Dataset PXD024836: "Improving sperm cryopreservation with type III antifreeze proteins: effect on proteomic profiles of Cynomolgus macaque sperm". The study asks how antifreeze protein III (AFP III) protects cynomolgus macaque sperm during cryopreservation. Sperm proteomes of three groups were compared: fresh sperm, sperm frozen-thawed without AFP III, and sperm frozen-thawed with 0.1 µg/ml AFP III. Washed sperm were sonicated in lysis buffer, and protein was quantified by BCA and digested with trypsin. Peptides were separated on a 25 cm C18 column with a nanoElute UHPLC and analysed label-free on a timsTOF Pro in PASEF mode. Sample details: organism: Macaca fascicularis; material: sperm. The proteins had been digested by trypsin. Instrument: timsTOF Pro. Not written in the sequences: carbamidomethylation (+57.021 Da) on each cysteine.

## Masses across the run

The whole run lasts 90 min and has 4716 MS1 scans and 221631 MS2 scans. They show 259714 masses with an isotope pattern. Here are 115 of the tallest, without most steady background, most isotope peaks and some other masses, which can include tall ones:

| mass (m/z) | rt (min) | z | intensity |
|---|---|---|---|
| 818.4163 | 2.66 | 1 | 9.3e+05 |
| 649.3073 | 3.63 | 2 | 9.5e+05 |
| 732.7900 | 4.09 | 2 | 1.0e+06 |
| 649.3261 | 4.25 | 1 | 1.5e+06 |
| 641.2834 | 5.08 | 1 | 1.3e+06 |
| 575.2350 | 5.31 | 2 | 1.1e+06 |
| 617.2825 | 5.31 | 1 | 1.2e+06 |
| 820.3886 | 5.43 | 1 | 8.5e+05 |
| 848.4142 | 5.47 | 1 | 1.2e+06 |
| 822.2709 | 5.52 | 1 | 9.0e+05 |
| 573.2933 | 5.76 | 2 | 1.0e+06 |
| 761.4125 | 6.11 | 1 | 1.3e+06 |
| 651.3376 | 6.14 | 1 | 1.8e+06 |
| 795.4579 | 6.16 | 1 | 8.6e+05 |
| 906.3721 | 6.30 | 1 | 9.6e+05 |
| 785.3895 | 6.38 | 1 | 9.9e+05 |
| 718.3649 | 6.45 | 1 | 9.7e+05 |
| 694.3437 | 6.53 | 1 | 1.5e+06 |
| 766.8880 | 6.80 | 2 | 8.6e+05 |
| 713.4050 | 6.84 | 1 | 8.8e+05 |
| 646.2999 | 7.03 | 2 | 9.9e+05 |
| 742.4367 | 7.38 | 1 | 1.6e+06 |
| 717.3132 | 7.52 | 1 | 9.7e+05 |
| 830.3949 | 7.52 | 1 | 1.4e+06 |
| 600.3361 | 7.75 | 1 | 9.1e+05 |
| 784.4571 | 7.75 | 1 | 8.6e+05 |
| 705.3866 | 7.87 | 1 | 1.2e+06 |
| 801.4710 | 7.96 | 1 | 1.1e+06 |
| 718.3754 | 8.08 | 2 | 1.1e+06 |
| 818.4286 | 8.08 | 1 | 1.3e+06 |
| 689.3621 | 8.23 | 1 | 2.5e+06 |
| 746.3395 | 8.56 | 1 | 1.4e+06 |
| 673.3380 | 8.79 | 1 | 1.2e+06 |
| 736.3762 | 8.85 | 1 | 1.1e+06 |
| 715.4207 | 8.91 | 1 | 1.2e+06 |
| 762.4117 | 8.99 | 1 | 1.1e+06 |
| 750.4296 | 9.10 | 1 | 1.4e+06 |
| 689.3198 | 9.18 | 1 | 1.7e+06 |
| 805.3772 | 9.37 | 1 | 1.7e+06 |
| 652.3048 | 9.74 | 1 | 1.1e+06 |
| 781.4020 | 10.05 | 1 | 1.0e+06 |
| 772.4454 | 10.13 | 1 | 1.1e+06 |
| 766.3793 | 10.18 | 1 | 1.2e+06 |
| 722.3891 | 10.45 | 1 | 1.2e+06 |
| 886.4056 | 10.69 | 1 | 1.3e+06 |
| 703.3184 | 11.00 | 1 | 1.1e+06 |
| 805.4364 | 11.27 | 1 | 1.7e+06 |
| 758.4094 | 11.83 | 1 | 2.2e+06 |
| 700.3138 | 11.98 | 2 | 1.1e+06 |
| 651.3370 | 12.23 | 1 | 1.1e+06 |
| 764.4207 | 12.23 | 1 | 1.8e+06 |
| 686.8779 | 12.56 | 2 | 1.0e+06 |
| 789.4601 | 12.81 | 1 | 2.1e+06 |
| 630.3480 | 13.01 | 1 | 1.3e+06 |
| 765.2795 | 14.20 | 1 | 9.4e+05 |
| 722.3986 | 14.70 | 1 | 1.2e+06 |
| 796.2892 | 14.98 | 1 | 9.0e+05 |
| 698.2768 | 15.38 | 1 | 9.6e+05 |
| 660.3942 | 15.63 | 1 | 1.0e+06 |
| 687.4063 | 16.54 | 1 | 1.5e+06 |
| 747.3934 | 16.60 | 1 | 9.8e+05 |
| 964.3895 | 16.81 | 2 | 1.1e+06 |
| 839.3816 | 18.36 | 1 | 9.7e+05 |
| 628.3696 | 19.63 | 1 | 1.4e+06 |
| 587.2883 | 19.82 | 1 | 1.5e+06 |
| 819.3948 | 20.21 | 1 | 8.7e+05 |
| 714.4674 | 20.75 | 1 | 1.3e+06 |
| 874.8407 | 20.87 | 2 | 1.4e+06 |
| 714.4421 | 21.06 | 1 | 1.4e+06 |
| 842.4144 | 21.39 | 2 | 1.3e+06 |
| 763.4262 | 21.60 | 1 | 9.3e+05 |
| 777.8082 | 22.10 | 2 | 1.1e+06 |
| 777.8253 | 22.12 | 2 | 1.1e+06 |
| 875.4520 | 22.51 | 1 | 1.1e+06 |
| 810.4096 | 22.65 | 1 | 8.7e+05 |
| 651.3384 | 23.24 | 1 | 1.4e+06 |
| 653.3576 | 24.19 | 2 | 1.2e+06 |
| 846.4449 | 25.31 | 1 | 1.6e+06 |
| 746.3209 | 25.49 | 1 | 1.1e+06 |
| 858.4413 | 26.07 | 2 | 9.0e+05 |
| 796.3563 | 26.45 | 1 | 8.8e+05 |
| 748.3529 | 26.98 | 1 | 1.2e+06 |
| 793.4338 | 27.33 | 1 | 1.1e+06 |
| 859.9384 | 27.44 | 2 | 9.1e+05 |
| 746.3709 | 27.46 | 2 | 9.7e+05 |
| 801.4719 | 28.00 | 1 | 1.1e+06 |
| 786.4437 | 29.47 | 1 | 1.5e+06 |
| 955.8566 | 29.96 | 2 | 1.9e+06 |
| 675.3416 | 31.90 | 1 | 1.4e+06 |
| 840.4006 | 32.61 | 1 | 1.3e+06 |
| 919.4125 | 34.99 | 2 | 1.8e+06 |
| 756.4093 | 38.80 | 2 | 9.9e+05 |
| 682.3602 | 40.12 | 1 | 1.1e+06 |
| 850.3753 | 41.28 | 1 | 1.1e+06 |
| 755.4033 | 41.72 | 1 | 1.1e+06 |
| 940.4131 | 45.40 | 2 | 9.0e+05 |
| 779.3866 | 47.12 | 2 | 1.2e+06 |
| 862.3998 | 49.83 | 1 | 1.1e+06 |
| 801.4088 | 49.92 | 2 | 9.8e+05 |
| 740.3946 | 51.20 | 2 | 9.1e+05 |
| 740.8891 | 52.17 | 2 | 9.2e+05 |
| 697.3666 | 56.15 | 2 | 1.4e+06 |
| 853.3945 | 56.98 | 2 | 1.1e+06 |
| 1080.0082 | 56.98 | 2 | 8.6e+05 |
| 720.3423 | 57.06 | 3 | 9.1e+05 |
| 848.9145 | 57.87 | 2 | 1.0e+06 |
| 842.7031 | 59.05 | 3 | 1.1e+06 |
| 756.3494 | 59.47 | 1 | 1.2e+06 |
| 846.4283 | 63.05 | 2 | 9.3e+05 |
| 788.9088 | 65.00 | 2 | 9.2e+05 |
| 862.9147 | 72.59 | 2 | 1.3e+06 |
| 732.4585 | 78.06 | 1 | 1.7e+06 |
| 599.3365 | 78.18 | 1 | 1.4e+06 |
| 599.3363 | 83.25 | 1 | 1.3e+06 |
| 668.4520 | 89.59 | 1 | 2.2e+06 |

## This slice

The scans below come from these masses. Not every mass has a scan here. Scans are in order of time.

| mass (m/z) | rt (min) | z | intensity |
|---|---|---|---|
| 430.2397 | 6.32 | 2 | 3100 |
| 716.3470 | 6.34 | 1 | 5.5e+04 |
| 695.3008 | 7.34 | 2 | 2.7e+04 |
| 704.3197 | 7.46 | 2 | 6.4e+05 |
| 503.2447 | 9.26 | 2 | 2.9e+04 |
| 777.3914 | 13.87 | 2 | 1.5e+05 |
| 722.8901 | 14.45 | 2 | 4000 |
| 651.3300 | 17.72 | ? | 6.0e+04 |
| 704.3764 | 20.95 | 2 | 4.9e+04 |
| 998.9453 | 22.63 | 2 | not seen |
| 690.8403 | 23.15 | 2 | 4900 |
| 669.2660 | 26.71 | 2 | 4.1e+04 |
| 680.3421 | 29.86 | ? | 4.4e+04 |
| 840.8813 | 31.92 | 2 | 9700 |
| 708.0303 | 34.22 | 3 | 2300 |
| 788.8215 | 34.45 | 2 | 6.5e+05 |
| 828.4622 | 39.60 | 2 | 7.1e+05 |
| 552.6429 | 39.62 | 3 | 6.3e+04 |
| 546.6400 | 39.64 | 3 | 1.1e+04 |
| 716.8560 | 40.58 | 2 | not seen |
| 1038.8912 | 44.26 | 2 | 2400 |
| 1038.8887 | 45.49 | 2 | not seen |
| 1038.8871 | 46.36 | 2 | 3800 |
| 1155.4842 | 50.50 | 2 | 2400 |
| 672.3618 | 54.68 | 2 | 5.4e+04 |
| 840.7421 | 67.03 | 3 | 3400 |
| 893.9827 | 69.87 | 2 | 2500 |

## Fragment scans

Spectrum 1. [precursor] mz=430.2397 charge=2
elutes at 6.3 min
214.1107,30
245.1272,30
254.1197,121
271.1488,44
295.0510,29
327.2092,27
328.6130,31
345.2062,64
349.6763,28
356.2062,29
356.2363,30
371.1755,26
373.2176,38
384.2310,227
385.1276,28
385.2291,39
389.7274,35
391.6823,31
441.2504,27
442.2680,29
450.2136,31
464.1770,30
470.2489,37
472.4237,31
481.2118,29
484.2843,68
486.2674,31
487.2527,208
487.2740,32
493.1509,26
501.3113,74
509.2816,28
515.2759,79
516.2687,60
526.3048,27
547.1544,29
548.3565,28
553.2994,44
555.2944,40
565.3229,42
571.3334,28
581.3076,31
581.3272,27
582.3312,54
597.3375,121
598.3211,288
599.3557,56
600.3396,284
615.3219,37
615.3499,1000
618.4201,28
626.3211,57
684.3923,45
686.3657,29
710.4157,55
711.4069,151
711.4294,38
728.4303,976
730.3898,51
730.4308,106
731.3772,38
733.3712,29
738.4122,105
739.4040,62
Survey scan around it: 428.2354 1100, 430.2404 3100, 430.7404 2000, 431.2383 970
Annotated peaks: 345.2062: y3 +PTK, 501.3113: y4 +R, 615.3499: y5 +N, 728.4303: y6 +L, 245.1272: b2 +ML, 515.2759: b4 +NR, 327.2092: y3-H2O, 484.2843: y4-NH3, 597.3375: y5-H2O, 598.3211: y5-NH3, 710.4157: y6-H2O, 711.4069: y6-NH3, 356.2062: y6-NH3(2+), 487.2740: a4, 271.1488: internal NR, 384.2310: internal LNR
Call: MLNRPTK
Probability: 0.95

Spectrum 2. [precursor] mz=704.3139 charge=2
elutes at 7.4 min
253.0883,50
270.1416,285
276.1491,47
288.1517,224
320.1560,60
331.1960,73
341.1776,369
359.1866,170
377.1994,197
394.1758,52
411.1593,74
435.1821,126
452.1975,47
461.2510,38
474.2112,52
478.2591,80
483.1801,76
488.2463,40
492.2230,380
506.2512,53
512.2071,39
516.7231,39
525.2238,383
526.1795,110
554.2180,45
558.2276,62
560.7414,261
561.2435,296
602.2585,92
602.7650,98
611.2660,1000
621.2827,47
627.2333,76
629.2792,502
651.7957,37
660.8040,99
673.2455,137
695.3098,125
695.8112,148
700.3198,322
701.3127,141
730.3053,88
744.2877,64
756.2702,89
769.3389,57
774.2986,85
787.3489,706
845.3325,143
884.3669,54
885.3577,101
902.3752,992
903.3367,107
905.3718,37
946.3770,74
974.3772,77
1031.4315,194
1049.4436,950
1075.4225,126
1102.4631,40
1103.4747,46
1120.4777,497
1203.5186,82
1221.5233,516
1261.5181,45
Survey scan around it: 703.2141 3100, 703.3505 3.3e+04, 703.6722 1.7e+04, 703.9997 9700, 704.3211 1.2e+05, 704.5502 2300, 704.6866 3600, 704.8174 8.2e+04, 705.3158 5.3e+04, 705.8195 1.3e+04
Annotated peaks: 276.1491: y2 +EK, 377.1994: y3 +T, 492.2230: y4 +D, 629.2792: y5 +H, 700.3198: y6 +A, 787.3489: y7 +S, 394.1758: y7(2+), 902.3752: y8 +D, 1049.4436: y9 +F, 525.2238: y9(2+), 1120.4777: y10 +A, 560.7414: y10(2+), 1221.5233: y11 +T, 611.2660: y11(2+), 660.8040: y12(2+) +V, 288.1517: b3 +SVT, 359.1866: b4 +A, 506.2512: b5 +F, 621.2827: b6 +D, 1031.4315: b10, 1261.5181: b12 +TE, 474.2112: y4-H2O, 769.3389: y7-H2O, 884.3669: y8-H2O, 885.3577: y8-NH3, 1102.4631: y10-H2O, 1203.5186: y11-H2O, 602.2585: y11-H2O(2+), 651.7957: y12-H2O(2+), 270.1416: b3-H2O, 341.1776: b4-H2O, 488.2463: b5-H2O, 331.1960: a4, 478.2591: a5, 695.3098: p-H2O(2+), 253.0883: internal HD, 320.1560: internal TAF, 411.1593: internal DSAH, 435.1821: internal TAFD, 483.1801: internal HDTE, 561.2435: y10(2+) isotope, 602.7650: y11-H2O(2+) isotope, 695.8112: p-H2O(2+) isotope, 1103.4747: y10-H2O isotope
Call: SVTAFDSAHDTEK
Probability: 0.99

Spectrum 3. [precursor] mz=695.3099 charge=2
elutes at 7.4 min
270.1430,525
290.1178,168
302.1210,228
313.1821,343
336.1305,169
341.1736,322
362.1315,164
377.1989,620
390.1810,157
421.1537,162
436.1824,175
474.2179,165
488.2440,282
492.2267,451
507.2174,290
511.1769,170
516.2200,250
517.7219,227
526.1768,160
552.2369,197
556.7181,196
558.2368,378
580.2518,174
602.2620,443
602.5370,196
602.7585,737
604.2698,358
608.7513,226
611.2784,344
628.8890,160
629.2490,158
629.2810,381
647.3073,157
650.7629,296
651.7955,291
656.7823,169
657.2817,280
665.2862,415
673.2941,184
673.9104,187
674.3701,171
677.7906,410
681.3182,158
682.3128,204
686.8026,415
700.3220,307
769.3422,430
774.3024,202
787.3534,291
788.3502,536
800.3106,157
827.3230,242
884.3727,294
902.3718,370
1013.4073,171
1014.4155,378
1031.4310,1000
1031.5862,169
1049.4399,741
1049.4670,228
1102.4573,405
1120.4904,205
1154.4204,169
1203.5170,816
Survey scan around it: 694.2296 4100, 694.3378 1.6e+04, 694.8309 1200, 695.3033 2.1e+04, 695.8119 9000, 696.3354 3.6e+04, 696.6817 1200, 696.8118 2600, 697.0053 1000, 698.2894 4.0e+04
Compared with scan 2, the neutral mass is about 18.01 Da lighter. Recurring here: scan 2's y3, y4, y5 and y6. Moved by the same mass, divided by the ion's charge: that scan's y7 to 769.3422, y8 to 884.3727, y9 to 1031.4310, y9(2+) to 516.2200, y10 to 1102.4573.
Annotated peaks: 377.1989: y3 +TEK, 492.2267: y4 +D, 629.2810: y5 +H, 700.3220: y6 +A, 769.3422: y7 +S[Dehydrated], 884.3727: y8 +D, 1031.4310: y9 +F, 516.2200: y9(2+), 1102.4573: y10 +A, 1203.5170: y11 +T, 602.2620: y11(2+), 651.7955: y12(2+) +V, 507.2174: b10(2+), 474.2179: y4-H2O, 611.2784: y5-H2O, 682.3128: y6-H2O, 1014.4155: y9-NH3, 270.1430: b3-H2O, 341.1736: b4-H2O, 488.2440: b5-H2O, 686.8026: p-NH3(2+)
Call: SVTAFDS[Dehydrated]AHDTEK
Probability: 0.60
Not ruled out: SVTAFD[Dehydrated]SAHDTEK (prob. 0.15); SVT[Dehydrated]AFDSAHDTEK (prob. 0.05)

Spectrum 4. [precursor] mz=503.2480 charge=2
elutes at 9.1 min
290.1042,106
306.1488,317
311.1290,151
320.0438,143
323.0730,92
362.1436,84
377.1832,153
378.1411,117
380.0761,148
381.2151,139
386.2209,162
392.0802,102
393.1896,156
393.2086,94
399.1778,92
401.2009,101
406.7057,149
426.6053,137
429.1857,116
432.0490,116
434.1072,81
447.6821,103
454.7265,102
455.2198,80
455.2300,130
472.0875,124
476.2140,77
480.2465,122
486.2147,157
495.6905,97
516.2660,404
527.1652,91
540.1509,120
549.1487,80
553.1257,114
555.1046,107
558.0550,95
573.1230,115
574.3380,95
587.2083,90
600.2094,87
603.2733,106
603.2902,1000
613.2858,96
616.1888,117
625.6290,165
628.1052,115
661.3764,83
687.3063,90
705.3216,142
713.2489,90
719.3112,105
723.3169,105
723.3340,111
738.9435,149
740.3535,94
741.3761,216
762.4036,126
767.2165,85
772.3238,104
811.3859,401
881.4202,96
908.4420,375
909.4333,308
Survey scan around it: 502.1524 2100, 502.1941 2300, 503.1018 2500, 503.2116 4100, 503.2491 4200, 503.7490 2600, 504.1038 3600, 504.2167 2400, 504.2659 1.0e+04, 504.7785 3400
Annotated peaks: 516.2660: y4, 603.2902: y5 +S, 740.3535: y6 +H, 811.3859: y7 +A, 908.4420: y8 +P, 454.7265: y8(2+), 723.3340: y6-NH3, 429.1857: internal HSGF
Call: PPAHSGFHR
Probability: 0.99

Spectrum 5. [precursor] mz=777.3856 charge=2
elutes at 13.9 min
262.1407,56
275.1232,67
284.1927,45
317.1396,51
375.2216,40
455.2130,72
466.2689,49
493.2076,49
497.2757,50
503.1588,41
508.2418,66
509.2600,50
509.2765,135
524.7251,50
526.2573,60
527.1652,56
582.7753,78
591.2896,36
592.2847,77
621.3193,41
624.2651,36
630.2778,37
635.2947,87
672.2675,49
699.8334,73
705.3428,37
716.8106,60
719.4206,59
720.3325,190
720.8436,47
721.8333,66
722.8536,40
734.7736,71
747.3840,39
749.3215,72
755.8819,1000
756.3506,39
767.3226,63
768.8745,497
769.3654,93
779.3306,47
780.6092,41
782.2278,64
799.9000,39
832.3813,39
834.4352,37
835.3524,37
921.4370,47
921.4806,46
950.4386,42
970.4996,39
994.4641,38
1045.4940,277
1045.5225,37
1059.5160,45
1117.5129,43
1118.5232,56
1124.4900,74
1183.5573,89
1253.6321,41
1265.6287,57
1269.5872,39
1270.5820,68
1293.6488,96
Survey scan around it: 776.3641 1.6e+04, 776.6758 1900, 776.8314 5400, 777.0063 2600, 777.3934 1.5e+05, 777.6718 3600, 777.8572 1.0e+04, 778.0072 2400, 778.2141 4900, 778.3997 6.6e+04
Annotated peaks: 262.1407: y2 +DK, 375.2216: y3 +I, 591.2896: y5 +SE, 720.3325: y6 +E, 835.3524: y7 +D, 1045.4940: y9 +PL, 1269.5872: y11 +SH, 635.2947: y11(2+), 720.8436: y12(2+) +K[Carbamyl], 509.2765: b4, 719.4206: b6 +PL, 834.4352: b7 +D, 582.7753: y10-H2O(2+), 768.8745: p-NH3(2+)
Call: LK[Carbamyl]SHPLDESEIDK
Probability: 0.90

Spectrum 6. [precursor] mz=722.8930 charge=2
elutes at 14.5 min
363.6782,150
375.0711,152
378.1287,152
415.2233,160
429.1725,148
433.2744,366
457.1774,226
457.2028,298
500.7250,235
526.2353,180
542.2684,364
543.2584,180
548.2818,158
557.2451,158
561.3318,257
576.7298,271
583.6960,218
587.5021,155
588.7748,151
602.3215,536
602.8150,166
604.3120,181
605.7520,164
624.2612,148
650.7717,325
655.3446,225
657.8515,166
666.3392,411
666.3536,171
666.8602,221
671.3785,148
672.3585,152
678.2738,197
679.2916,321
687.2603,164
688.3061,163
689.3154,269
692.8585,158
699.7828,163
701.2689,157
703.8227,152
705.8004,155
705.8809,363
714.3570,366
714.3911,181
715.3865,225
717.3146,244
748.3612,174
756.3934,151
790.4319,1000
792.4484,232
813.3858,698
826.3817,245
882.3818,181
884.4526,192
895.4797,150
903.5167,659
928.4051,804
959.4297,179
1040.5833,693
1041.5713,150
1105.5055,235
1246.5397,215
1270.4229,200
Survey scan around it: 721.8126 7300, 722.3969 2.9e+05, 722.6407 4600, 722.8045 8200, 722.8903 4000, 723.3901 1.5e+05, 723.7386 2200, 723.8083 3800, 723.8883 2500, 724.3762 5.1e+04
Annotated peaks: 433.2744: y4, 561.3318: y5 +Q, 790.4319: y7 +TQ, 903.5167: y8 +L, 1040.5833: y9 +H, 602.3215: y10(2+) +Y, 666.3536: y11(2+) +Q, 542.2684: b4, 655.3446: b5 +L, 756.3934: b6 +T, 884.4526: b7 +Q, 671.3785: y6-H2O, 672.3585: y6-NH3, 657.8515: y11-NH3(2+), 548.2818: b9-H2O(2+), 714.3911: p-NH3(2+), 415.2233: internal QTKG, 666.8602: y11(2+) isotope
Call: IQYHLTQQTKGK
Probability: 0.99

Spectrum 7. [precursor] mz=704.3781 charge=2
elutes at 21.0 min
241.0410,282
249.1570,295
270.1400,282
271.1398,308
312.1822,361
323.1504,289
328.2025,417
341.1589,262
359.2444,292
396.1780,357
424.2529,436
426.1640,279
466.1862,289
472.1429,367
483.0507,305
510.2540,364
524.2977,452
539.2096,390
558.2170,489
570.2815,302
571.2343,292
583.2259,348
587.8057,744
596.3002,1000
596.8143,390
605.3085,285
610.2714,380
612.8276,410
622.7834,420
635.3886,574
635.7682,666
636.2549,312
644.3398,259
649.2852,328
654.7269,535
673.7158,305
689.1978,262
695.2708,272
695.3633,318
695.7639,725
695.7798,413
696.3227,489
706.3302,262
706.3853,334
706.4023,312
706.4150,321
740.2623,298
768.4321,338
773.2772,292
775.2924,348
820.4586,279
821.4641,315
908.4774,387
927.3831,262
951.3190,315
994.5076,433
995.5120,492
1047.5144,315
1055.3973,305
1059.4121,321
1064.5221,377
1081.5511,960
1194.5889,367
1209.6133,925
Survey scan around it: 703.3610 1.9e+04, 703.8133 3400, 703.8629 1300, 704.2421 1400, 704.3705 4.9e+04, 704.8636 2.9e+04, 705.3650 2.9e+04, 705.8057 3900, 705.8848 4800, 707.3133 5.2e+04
Annotated peaks: 635.3886: y5, 706.4150: y6 +A, 820.4586: y7 +N, 994.5076: y9 +SS, 1081.5511: y10 +S, 1209.6133: y11 +Q, 605.3085: y11(2+), 1064.5221: y10-NH3, 596.3002: y11-H2O(2+), 570.2815: b6-H2O, 695.3633: p-H2O(2+), 995.5120: y9 isotope
Call: VVQSSSNAIYLAR
Probability: 0.99

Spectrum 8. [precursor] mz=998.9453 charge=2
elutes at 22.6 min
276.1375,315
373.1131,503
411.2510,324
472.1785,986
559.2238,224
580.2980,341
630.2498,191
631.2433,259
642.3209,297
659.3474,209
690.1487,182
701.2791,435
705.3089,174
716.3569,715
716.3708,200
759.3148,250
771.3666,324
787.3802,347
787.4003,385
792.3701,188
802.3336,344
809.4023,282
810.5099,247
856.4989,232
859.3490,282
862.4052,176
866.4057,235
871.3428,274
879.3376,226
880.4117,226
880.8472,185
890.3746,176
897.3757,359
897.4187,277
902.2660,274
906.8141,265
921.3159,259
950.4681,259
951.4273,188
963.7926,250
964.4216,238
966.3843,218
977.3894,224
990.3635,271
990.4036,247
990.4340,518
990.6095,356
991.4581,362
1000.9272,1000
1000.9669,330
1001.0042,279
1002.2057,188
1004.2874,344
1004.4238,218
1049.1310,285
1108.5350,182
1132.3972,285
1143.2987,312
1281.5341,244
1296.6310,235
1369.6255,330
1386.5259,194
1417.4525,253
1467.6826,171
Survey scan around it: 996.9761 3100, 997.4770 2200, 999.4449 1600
Annotated peaks: 659.3474: y6, 716.3708: y7 +G, 787.4003: y8 +A, 950.4681: y9 +Y, 1108.5350: y11 +SA, 1296.6310: y13 +TS, 373.1131: b3 +PCD, 472.1785: b4 +V, 559.2238: b5 +S, 630.2498: b6 +A, 701.2791: b7 +A, 802.3336: b8 +T, 1281.5341: b13, 642.3209: y6-NH3, 871.3428: b9-H2O, 990.4340: p-NH3(2+)
Call: PCDVSAATSSAYAGGEGIQR
Probability: 0.99

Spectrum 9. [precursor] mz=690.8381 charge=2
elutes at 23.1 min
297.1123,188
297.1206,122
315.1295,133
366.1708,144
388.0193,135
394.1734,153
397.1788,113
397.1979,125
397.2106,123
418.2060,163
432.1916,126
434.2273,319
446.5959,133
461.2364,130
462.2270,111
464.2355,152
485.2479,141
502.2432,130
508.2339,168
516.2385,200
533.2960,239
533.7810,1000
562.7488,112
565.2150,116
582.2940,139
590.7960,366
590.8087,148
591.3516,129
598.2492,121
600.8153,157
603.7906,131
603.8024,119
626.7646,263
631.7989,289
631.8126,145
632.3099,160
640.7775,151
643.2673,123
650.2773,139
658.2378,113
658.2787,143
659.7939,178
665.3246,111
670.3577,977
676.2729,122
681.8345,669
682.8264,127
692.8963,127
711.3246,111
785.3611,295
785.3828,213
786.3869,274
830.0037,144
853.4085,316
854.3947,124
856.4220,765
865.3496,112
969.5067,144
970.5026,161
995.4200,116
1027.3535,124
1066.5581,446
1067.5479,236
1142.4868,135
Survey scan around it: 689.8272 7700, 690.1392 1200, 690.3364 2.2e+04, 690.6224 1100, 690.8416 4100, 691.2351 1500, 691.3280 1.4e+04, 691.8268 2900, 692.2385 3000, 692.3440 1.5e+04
Annotated peaks: 434.2273: y4, 533.2960: y5 +V, 670.3577: y6 +H, 785.3828: y7 +D, 856.4220: y8 +A, 969.5067: y9 +L, 485.2479: y9(2+), 1066.5581: y10 +P, 533.7810: y10(2+), 590.8087: y11(2+) +N, 315.1295: b3 +EAN, 711.3246: b7, 603.7906: b12(2+), 582.2940: y11-NH3(2+), 297.1206: b3-H2O, 394.1734: b4-H2O, 508.2339: b5-NH3, 681.8345: p-H2O(2+), 970.5026: y9 isotope
Call: EANPLADHVSATR
Probability: 0.99

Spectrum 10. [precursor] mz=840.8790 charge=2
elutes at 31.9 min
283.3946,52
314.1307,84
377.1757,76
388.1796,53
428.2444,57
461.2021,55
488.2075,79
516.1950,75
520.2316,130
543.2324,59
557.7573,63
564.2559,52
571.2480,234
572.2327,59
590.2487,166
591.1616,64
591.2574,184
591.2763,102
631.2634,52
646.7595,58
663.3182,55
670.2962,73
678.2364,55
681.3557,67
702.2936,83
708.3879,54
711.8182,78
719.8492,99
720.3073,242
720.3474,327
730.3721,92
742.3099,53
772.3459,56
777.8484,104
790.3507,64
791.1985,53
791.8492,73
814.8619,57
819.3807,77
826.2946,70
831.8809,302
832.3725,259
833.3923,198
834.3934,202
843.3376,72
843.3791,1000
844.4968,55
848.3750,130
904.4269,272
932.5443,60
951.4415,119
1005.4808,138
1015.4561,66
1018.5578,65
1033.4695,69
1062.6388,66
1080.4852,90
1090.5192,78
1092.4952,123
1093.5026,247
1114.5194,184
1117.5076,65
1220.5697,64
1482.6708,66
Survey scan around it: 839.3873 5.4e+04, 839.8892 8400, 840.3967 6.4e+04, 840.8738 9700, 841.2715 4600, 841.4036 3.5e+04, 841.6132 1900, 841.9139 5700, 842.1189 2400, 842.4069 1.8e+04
Annotated peaks: 520.2316: y4, 591.2763: y5 +A, 720.3073: y6 +E, 833.3923: y7 +L, 904.4269: y8 +A, 1005.4808: y9 +T, 1092.4952: y10 +S, 1220.5697: y11 +Q, 1482.6708: y13 +DF, 790.3507: y14(2+) +P, 314.1307: b3 +TPD, 461.2021: b4 +F, 848.3750: b8, 1090.5192: b10 +LE, 702.2936: y6-H2O, 571.2480: b5-H2O, 572.2327: b5-NH3, 831.8809: p-H2O(2+), 832.3725: p-NH3(2+), 388.1796: internal QSTA, 488.2075: internal PDFQ, 834.3934: y7 isotope
Call: TPDFQSTALEAEESR
Probability: 0.99

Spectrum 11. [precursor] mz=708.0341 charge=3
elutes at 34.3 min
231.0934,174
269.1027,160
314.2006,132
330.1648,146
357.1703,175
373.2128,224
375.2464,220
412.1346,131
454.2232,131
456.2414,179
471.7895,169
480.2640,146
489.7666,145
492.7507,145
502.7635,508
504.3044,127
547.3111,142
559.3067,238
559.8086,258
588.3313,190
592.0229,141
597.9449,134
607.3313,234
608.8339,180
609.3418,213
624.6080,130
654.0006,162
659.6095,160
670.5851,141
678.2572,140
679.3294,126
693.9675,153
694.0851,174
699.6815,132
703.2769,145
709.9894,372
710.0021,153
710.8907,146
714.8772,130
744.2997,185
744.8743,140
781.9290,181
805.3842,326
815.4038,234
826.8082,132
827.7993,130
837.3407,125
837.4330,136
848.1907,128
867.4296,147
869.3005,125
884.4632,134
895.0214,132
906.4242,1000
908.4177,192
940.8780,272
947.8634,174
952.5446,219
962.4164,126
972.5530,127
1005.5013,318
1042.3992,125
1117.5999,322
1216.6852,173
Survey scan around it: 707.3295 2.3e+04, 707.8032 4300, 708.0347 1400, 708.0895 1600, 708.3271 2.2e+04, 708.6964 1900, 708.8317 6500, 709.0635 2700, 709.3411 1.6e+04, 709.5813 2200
Annotated peaks: 547.3111: y4, 805.3842: y6 +EE, 906.4242: y7 +T, 1005.5013: y8 +V, 607.3313: b5, 502.7635: b10(2+), 1117.5999: b11 +L, 559.3067: b11(2+), 1216.6852: b12 +V, 608.8339: b12(2+), 330.1648: y5-NH3(2+), 714.8772: b14-H2O(2+), 559.8086: b11(2+) isotope
Call: MLKPHGTAPALVTEEMLQR
Probability: 0.75

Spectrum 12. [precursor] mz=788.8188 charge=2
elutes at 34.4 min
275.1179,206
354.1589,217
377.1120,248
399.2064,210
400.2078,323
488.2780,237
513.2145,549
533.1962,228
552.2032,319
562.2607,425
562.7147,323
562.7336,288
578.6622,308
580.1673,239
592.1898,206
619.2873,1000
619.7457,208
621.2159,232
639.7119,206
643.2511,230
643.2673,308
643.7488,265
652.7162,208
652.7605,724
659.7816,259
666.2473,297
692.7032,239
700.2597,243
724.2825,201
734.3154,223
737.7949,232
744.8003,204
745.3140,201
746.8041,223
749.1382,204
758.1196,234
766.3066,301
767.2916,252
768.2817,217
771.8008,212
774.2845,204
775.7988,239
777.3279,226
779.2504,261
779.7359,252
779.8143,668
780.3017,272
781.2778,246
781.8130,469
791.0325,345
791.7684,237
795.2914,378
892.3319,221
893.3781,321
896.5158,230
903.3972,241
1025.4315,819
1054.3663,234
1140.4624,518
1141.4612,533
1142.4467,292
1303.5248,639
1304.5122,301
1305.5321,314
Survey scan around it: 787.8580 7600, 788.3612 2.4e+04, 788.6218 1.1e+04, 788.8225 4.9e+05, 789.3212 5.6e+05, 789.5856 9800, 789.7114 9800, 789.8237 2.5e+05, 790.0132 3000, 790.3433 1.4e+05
Annotated peaks: 399.2064: y3 +SHR, 562.2607: y4 +Y, 619.2873: y5 +G, 1025.4315: y8 +NEY, 513.2145: y8(2+), 1140.4624: y9 +D, 1303.5248: y10 +Y, 745.3140: y11(2+) +W, 552.2032: b4, 666.2473: b5 +N, 795.2914: b6 +E, 893.3781: y7-H2O, 643.2673: y10-H2O(2+), 643.7488: y10-NH3(2+), 767.2916: a6, 779.8143: p-H2O(2+), 780.3017: p-NH3(2+), 1141.4612: y9 isotope
Call: SWYDNEYGYSHR
Probability: 0.99

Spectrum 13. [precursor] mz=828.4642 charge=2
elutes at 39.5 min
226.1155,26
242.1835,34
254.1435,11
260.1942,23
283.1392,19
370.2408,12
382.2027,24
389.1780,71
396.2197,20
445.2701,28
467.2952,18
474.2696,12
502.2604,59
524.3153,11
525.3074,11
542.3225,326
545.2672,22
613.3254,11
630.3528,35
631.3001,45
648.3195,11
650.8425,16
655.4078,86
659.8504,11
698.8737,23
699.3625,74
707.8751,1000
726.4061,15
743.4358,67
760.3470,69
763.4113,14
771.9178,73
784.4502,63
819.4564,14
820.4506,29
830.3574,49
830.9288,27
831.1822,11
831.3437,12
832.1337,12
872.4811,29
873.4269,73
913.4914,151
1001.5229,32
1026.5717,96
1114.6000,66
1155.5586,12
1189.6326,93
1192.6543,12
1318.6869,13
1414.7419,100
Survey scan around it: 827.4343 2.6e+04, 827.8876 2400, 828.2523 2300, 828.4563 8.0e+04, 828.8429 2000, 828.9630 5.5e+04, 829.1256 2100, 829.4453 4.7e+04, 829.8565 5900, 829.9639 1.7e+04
Annotated peaks: 260.1942: y2 +LK, 445.2701: y4 +GQ, 542.3225: y5 +P, 655.4078: y6 +L, 784.4502: y7 +E, 913.4914: y8 +E, 1026.5717: y9 +L, 1189.6326: y10 +Y, 1414.7419: y12 +PQ, 707.8751: y12(2+), 771.9178: y13(2+) +K, 242.1835: b2 +LK, 467.2952: b4 +PQ, 630.3528: b5 +Y, 743.4358: b6 +L, 872.4811: b7 +E, 1001.5229: b8 +E, 1114.6000: b9 +L, 698.8737: b12(2+) +PGQ, 370.2408: y3-H2O, 650.8425: y11-NH3(2+), 699.3625: y12-NH3(2+), 763.4113: y13-NH3(2+), 613.3254: b5-NH3, 726.4061: b6-NH3, 819.4564: p-H2O(2+), 226.1155: internal PQ, 283.1392: internal PGQ, 389.1780: internal PQY, 396.2197: internal LPGQ, 502.2604: internal PQYL, 631.3001: internal PQYLE, 760.3470: internal PQYLEE
Call: LKPQYLEELPGQLK
Probability: 0.99

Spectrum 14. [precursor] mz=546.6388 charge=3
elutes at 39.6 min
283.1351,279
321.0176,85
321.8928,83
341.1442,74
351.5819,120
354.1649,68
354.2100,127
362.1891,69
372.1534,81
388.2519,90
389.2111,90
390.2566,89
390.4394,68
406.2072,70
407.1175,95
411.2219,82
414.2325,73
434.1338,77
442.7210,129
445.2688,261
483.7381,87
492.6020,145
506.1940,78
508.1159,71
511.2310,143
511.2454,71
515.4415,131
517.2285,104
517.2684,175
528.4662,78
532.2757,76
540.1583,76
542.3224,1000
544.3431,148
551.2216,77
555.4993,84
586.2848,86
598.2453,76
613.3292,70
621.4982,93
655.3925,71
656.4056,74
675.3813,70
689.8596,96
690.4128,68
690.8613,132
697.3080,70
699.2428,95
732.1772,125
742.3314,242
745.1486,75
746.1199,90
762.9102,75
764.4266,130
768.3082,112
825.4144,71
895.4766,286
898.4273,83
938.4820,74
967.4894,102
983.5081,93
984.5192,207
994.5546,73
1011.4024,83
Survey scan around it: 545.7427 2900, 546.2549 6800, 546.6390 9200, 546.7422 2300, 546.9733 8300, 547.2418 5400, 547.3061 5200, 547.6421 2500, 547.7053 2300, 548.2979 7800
Annotated peaks: 388.2519: y3 +QLK, 445.2688: y4 +G, 542.3224: y5 +P, 655.3925: y6 +L, 895.4766: y8 +E[Dehydrated]E, 762.9102: y13(2+), 983.5081: b8, 689.8596: b12(2+), 613.3292: b5-NH3, 483.7381: b8-NH3(2+), 283.1351: internal PGQ, 354.2100: internal KPQ, 517.2684: internal KPQY, 742.3314: internal PQYLE[Dehydrated]E
Call: LKPQYLE[Dehydrated]ELPGQLK
Probability: 0.45
Not ruled out: LKPQYLEE[Dehydrated]LPGQLK (prob. 0.40)

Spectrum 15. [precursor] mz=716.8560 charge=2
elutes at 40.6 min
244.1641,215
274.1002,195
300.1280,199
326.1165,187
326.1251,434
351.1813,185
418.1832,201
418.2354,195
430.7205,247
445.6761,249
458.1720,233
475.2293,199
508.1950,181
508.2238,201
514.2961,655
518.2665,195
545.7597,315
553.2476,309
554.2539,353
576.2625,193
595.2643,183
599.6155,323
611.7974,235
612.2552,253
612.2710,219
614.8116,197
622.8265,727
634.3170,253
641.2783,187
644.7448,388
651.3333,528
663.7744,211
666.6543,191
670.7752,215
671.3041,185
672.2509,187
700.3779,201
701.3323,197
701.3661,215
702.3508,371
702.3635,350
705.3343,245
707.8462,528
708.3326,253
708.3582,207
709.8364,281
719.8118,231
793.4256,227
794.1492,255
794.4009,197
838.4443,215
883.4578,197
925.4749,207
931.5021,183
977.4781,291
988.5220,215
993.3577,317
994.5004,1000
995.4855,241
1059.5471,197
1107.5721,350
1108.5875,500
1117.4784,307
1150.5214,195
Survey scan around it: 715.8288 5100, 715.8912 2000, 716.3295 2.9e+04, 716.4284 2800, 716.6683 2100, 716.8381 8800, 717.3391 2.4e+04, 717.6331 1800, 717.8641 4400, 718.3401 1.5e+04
Annotated peaks: 793.4256: y6, 994.5004: y8 +NS, 1107.5721: y9 +L, 622.8265: y10(2+) +H, 651.3333: y11(2+) +G, 326.1251: b3 +MGH, 553.2476: b5 +LN, 418.2354: y3-NH3, 977.4781: y8-NH3, 707.8462: p-H2O(2+), 708.3326: p-NH3(2+)
Call: MGHLNSMNIFLR
Probability: 0.99

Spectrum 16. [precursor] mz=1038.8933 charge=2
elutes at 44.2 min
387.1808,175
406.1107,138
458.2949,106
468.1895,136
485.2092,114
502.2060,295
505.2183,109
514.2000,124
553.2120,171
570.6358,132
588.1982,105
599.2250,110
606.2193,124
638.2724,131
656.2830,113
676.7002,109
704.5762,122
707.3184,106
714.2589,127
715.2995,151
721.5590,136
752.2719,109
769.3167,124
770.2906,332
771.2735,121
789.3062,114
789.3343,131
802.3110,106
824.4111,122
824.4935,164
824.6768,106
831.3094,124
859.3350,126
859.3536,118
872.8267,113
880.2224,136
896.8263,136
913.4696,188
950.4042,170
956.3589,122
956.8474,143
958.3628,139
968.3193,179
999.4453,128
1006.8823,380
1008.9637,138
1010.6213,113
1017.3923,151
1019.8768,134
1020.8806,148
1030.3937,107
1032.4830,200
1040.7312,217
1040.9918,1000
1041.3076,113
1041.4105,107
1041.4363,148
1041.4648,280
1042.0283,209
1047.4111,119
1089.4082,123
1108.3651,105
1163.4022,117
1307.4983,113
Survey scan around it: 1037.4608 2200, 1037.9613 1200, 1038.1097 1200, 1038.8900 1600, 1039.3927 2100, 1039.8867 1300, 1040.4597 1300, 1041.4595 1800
Annotated peaks: 468.1895: y5, 599.2250: y6 +M, 770.2906: y9 +GGG, 958.3628: y11 +GM, 387.1808: b3 +EEK, 502.2060: b4 +D, 656.2830: b6 +PG, 1307.4983: b13, 956.3589: b21(2+), 638.2724: b6-H2O, 769.3167: b7-H2O, 1030.3937: p-NH3(2+)
Call: EEKDPGMGAM[Oxidation]GGMGGGMGGGMF
Probability: 0.70
Not ruled out: EEKDPGMGAMGGM[Oxidation]GGGMGGGMF (prob. 0.15)

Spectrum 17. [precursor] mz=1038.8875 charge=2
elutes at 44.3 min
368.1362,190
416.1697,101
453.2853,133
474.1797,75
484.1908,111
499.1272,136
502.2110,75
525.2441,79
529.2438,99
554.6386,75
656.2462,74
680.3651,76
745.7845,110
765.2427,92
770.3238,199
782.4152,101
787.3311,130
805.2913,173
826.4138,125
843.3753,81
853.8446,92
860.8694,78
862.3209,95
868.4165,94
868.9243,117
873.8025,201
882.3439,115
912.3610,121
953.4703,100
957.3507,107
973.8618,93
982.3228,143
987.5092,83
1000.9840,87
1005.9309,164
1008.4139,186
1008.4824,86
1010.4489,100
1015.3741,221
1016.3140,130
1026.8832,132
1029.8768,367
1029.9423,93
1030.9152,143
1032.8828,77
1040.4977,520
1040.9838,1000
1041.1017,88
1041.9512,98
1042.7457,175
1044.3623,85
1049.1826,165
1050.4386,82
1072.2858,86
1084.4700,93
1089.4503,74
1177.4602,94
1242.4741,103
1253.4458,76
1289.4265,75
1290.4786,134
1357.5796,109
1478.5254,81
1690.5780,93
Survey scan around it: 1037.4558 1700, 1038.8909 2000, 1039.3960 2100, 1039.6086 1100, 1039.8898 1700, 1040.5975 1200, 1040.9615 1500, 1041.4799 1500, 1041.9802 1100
Annotated peaks: 656.2462: y7, 1015.3741: y12, 1290.4786: y15 +GAM[Oxidation], 1478.5254: y17 +GM, 1690.5780: y19 +DP, 502.2110: b4, 787.3311: b7 +PGM, 805.2913: b17(2+), 862.3209: b19(2+) +GG, 882.3439: b20-NH3(2+), 1029.8768: p-H2O(2+)
Call: EEKDPGMGAM[Oxidation]GGMGGGMGGGMF
Probability: 0.80
Not ruled out: EEKDPGM[Oxidation]GAMGGMGGGMGGGMF (prob. 0.10)

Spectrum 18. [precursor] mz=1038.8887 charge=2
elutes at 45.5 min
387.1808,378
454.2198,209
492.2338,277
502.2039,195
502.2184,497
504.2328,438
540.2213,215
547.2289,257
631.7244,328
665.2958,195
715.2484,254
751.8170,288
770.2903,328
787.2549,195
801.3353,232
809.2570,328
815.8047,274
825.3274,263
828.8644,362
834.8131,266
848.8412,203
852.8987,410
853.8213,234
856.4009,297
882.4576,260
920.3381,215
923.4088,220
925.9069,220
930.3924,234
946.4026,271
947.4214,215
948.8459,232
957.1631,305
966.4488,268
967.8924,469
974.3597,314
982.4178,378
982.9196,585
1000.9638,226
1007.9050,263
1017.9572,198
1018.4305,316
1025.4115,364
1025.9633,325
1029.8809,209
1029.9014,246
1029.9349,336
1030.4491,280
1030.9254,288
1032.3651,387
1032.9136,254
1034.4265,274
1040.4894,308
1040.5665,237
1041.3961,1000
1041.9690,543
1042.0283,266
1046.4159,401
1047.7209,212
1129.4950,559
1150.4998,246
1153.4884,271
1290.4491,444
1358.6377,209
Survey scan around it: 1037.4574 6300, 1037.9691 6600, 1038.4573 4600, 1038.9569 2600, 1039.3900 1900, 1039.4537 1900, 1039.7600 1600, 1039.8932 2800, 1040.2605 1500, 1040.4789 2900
Annotated peaks: 770.2903: y9, 974.3597: y11 +GM[Oxidation], 1290.4491: y15, 387.1808: b3 +EEK, 502.2184: b4 +D, 1046.4159: b10, 853.8213: b19-NH3(2+), 1018.4305: a10, 1029.9014: p-H2O(2+)
Call: EEKDPGMGAMGGM[Oxidation]GGGMGGGMF
Probability: 0.75
Not ruled out: EEKDPGMGAM[Oxidation]GGMGGGMGGGMF (prob. 0.05); EEKDPGMGAMGGMGGGM[Oxidation]GGGMF (prob. 0.05)

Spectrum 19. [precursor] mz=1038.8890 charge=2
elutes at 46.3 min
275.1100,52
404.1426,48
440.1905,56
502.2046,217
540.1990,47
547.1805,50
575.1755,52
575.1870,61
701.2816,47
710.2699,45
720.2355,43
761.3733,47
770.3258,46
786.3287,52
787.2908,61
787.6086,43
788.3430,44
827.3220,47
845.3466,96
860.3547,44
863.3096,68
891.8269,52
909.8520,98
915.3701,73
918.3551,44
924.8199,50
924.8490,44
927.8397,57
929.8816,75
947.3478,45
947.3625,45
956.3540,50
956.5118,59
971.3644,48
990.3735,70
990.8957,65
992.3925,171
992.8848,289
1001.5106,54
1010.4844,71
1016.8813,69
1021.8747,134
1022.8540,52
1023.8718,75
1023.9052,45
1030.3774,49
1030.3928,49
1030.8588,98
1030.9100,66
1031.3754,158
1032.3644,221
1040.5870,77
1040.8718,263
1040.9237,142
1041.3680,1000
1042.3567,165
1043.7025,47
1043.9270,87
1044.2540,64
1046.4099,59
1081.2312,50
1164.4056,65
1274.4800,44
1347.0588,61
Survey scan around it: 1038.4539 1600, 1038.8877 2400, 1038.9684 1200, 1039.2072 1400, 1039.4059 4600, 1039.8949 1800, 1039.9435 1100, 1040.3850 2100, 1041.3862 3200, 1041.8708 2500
Annotated peaks: 1031.3754: y12, 909.8520: y20(2+), 502.2046: b4, 915.3701: b9, 1046.4099: b10 +M, 956.3540: b21(2+), 827.3220: b8-NH3, 1274.4800: b13-NH3, 947.3625: b21-H2O(2+), 1030.3928: p-NH3(2+)
Call: EEKDPGMGAMGGMGGGMGGGM[Oxidation]F
Probability: 0.20
Not ruled out: EEKDPGMGAMGGM[Oxidation]GGGMGGGMF (prob. 0.20); EEKDPGMGAMGGMGGGM[Oxidation]GGGMF (prob. 0.15)

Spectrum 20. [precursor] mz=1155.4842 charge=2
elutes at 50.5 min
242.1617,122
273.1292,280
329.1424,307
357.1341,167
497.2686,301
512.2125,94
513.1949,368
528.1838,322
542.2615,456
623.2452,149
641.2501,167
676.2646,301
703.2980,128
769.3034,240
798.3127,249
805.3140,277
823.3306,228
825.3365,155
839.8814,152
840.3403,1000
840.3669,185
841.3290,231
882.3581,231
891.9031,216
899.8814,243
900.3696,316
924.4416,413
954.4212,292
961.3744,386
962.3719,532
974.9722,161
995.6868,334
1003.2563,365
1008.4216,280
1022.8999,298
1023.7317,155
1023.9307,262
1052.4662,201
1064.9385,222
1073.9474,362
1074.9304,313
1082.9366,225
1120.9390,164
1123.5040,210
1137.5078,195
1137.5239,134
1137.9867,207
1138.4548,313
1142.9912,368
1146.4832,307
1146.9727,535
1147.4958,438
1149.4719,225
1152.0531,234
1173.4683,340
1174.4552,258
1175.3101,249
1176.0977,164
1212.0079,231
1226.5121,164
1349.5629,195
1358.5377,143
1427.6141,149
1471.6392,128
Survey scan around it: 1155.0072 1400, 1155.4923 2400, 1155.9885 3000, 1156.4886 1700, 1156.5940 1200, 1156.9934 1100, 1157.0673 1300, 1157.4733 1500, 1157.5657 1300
Annotated peaks: 512.2125: y4, 641.2501: y5 +E, 769.3034: y6 +Q, 840.3669: y7 +A, 1137.5239: y10 +PSI, 542.2615: b4, 961.3744: b8, 1173.4683: b10 +PD, 899.8814: b16(2+), 623.2452: y5-H2O, 823.3306: y7-NH3, 273.1292: a2, 1146.4832: p-H2O(2+), 1146.9727: p-NH3(2+), 329.1424: internal AQE, 357.1341: internal DGSP, 497.2686: internal PSIAQ
Call: HYIQCDGSPDPSIAQEMNTF
Probability: 0.90

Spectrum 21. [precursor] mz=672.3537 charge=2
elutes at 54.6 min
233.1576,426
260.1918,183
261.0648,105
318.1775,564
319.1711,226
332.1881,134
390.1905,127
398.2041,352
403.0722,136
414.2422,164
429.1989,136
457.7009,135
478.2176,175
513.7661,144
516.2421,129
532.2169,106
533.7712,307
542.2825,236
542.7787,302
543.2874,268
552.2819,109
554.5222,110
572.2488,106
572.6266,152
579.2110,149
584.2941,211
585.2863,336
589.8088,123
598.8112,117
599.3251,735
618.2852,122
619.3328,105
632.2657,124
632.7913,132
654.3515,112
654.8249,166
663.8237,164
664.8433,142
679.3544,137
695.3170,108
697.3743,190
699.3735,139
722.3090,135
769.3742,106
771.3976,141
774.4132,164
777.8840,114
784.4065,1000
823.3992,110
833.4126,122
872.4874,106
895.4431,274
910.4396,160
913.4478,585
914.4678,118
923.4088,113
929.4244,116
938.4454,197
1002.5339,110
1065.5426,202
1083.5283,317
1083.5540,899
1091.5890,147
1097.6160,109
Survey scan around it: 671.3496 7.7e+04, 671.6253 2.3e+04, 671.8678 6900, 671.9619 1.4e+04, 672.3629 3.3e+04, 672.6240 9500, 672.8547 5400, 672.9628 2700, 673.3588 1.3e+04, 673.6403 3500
Annotated peaks: 584.2941: y4, 697.3743: y5 +L, 784.4065: y6 +S, 913.4478: y7 +E, 513.7661: y8(2+) +I, 1083.5540: y9 +G, 542.2825: y9(2+), 318.1775: b3 +FLG, 895.4431: y7-H2O, 1065.5426: y9-H2O, 533.7712: y9-NH3(2+), 589.8088: y10-H2O(2+), 516.2421: internal ESLW
Call: FLGIESLWNHK
Probability: 0.99

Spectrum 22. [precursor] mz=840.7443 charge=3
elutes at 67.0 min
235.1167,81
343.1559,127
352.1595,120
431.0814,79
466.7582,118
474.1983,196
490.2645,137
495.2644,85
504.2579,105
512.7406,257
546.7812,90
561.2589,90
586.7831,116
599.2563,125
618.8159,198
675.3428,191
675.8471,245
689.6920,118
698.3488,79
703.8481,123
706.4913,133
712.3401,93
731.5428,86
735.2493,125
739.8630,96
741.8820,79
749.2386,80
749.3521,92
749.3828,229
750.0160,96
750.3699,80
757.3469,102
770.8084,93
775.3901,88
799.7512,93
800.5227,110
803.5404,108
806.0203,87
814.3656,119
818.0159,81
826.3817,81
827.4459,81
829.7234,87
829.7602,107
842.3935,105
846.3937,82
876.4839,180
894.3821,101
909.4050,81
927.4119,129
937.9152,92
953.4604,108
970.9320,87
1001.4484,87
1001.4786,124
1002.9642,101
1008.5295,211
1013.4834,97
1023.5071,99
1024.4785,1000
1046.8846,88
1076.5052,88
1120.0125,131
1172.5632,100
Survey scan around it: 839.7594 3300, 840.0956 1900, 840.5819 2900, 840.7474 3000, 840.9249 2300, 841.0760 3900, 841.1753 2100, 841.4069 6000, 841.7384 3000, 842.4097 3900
Annotated peaks: 599.2563: y5, 712.3401: y6 +L, 826.3817: y7 +N, 1024.4785: y9 +PT, 512.7406: y9(2+), 757.3469: y13(2+), 876.4839: b9, 675.3428: b13(2+), 814.3656: y14-NH3(2+), 495.2644: b10-H2O(2+), 739.8630: b14-H2O(2+), 343.1559: internal LDN, 474.1983: internal MLDN, 675.8471: b13(2+) isotope
Call: AALPSHVVTMLDNFPTNLHPMSQ
Probability: 0.90

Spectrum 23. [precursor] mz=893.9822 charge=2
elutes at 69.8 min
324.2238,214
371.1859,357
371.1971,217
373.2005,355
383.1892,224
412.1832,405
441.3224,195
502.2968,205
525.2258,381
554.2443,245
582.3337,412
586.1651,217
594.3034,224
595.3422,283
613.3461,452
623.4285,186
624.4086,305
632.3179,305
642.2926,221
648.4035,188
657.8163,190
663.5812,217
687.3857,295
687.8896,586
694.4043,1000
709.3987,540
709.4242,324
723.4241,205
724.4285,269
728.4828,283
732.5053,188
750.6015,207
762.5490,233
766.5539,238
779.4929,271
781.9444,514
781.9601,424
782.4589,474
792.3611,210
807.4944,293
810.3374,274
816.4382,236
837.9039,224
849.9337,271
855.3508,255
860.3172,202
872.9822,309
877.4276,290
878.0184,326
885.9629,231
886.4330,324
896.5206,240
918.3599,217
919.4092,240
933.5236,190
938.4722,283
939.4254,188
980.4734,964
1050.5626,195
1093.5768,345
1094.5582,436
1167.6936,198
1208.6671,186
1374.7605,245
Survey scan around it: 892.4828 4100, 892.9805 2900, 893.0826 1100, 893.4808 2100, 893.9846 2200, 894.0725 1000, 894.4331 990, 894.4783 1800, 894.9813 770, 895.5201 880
Annotated peaks: 980.4734: y7, 1093.5768: y8 +I, 371.1971: b4, 694.4043: b7 +PLI, 807.4944: b8 +I
Call: VGVDPLIIPTDYWKK[Carbamyl]
Probability: 0.15
Not ruled out: VGVDPLIIPTDYWK[Carbamyl]K (prob. 0.15)

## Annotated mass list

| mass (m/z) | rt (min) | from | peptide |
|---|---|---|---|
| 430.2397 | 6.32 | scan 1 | MLNRPTK |
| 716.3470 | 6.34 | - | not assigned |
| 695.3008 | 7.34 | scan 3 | SVTAFDS[Dehydrated]AHDTEK (uncertain) |
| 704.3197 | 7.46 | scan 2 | SVTAFDSAHDTEK |
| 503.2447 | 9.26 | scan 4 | PPAHSGFHR |
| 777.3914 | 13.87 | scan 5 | LK[Carbamyl]SHPLDESEIDK |
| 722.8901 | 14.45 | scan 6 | IQYHLTQQTKGK |
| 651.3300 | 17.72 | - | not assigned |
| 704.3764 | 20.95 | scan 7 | VVQSSSNAIYLAR |
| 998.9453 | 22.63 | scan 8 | PCDVSAATSSAYAGGEGIQR |
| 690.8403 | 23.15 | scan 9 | EANPLADHVSATR |
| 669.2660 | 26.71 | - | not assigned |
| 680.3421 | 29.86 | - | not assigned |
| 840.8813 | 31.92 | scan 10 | TPDFQSTALEAEESR |
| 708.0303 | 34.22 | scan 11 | MLKPHGTAPALVTEEMLQR (uncertain) |
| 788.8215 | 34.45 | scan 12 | SWYDNEYGYSHR |
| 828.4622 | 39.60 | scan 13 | LKPQYLEELPGQLK |
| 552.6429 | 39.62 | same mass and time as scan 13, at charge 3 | LKPQYLEELPGQLK |
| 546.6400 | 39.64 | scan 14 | LKPQYLE[Dehydrated]ELPGQLK (site uncertain) |
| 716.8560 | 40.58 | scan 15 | MGHLNSMNIFLR |
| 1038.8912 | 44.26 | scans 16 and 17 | EEKDPGMGAM[Oxidation]GGMGGGMGGGMF (site uncertain) |
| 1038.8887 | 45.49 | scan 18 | EEKDPGMGAMGGM[Oxidation]GGGMGGGMF (site uncertain) |
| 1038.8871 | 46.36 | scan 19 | EEKDPGMGAMGGMGGGMGGGM[Oxidation]F (only a guess) |
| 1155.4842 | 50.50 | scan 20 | HYIQCDGSPDPSIAQEMNTF |
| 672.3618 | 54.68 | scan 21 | FLGIESLWNHK |
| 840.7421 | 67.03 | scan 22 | AALPSHVVTMLDNFPTNLHPMSQ |
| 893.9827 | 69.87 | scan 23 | VGVDPLIIPTDYWKK[Carbamyl] (only a guess) |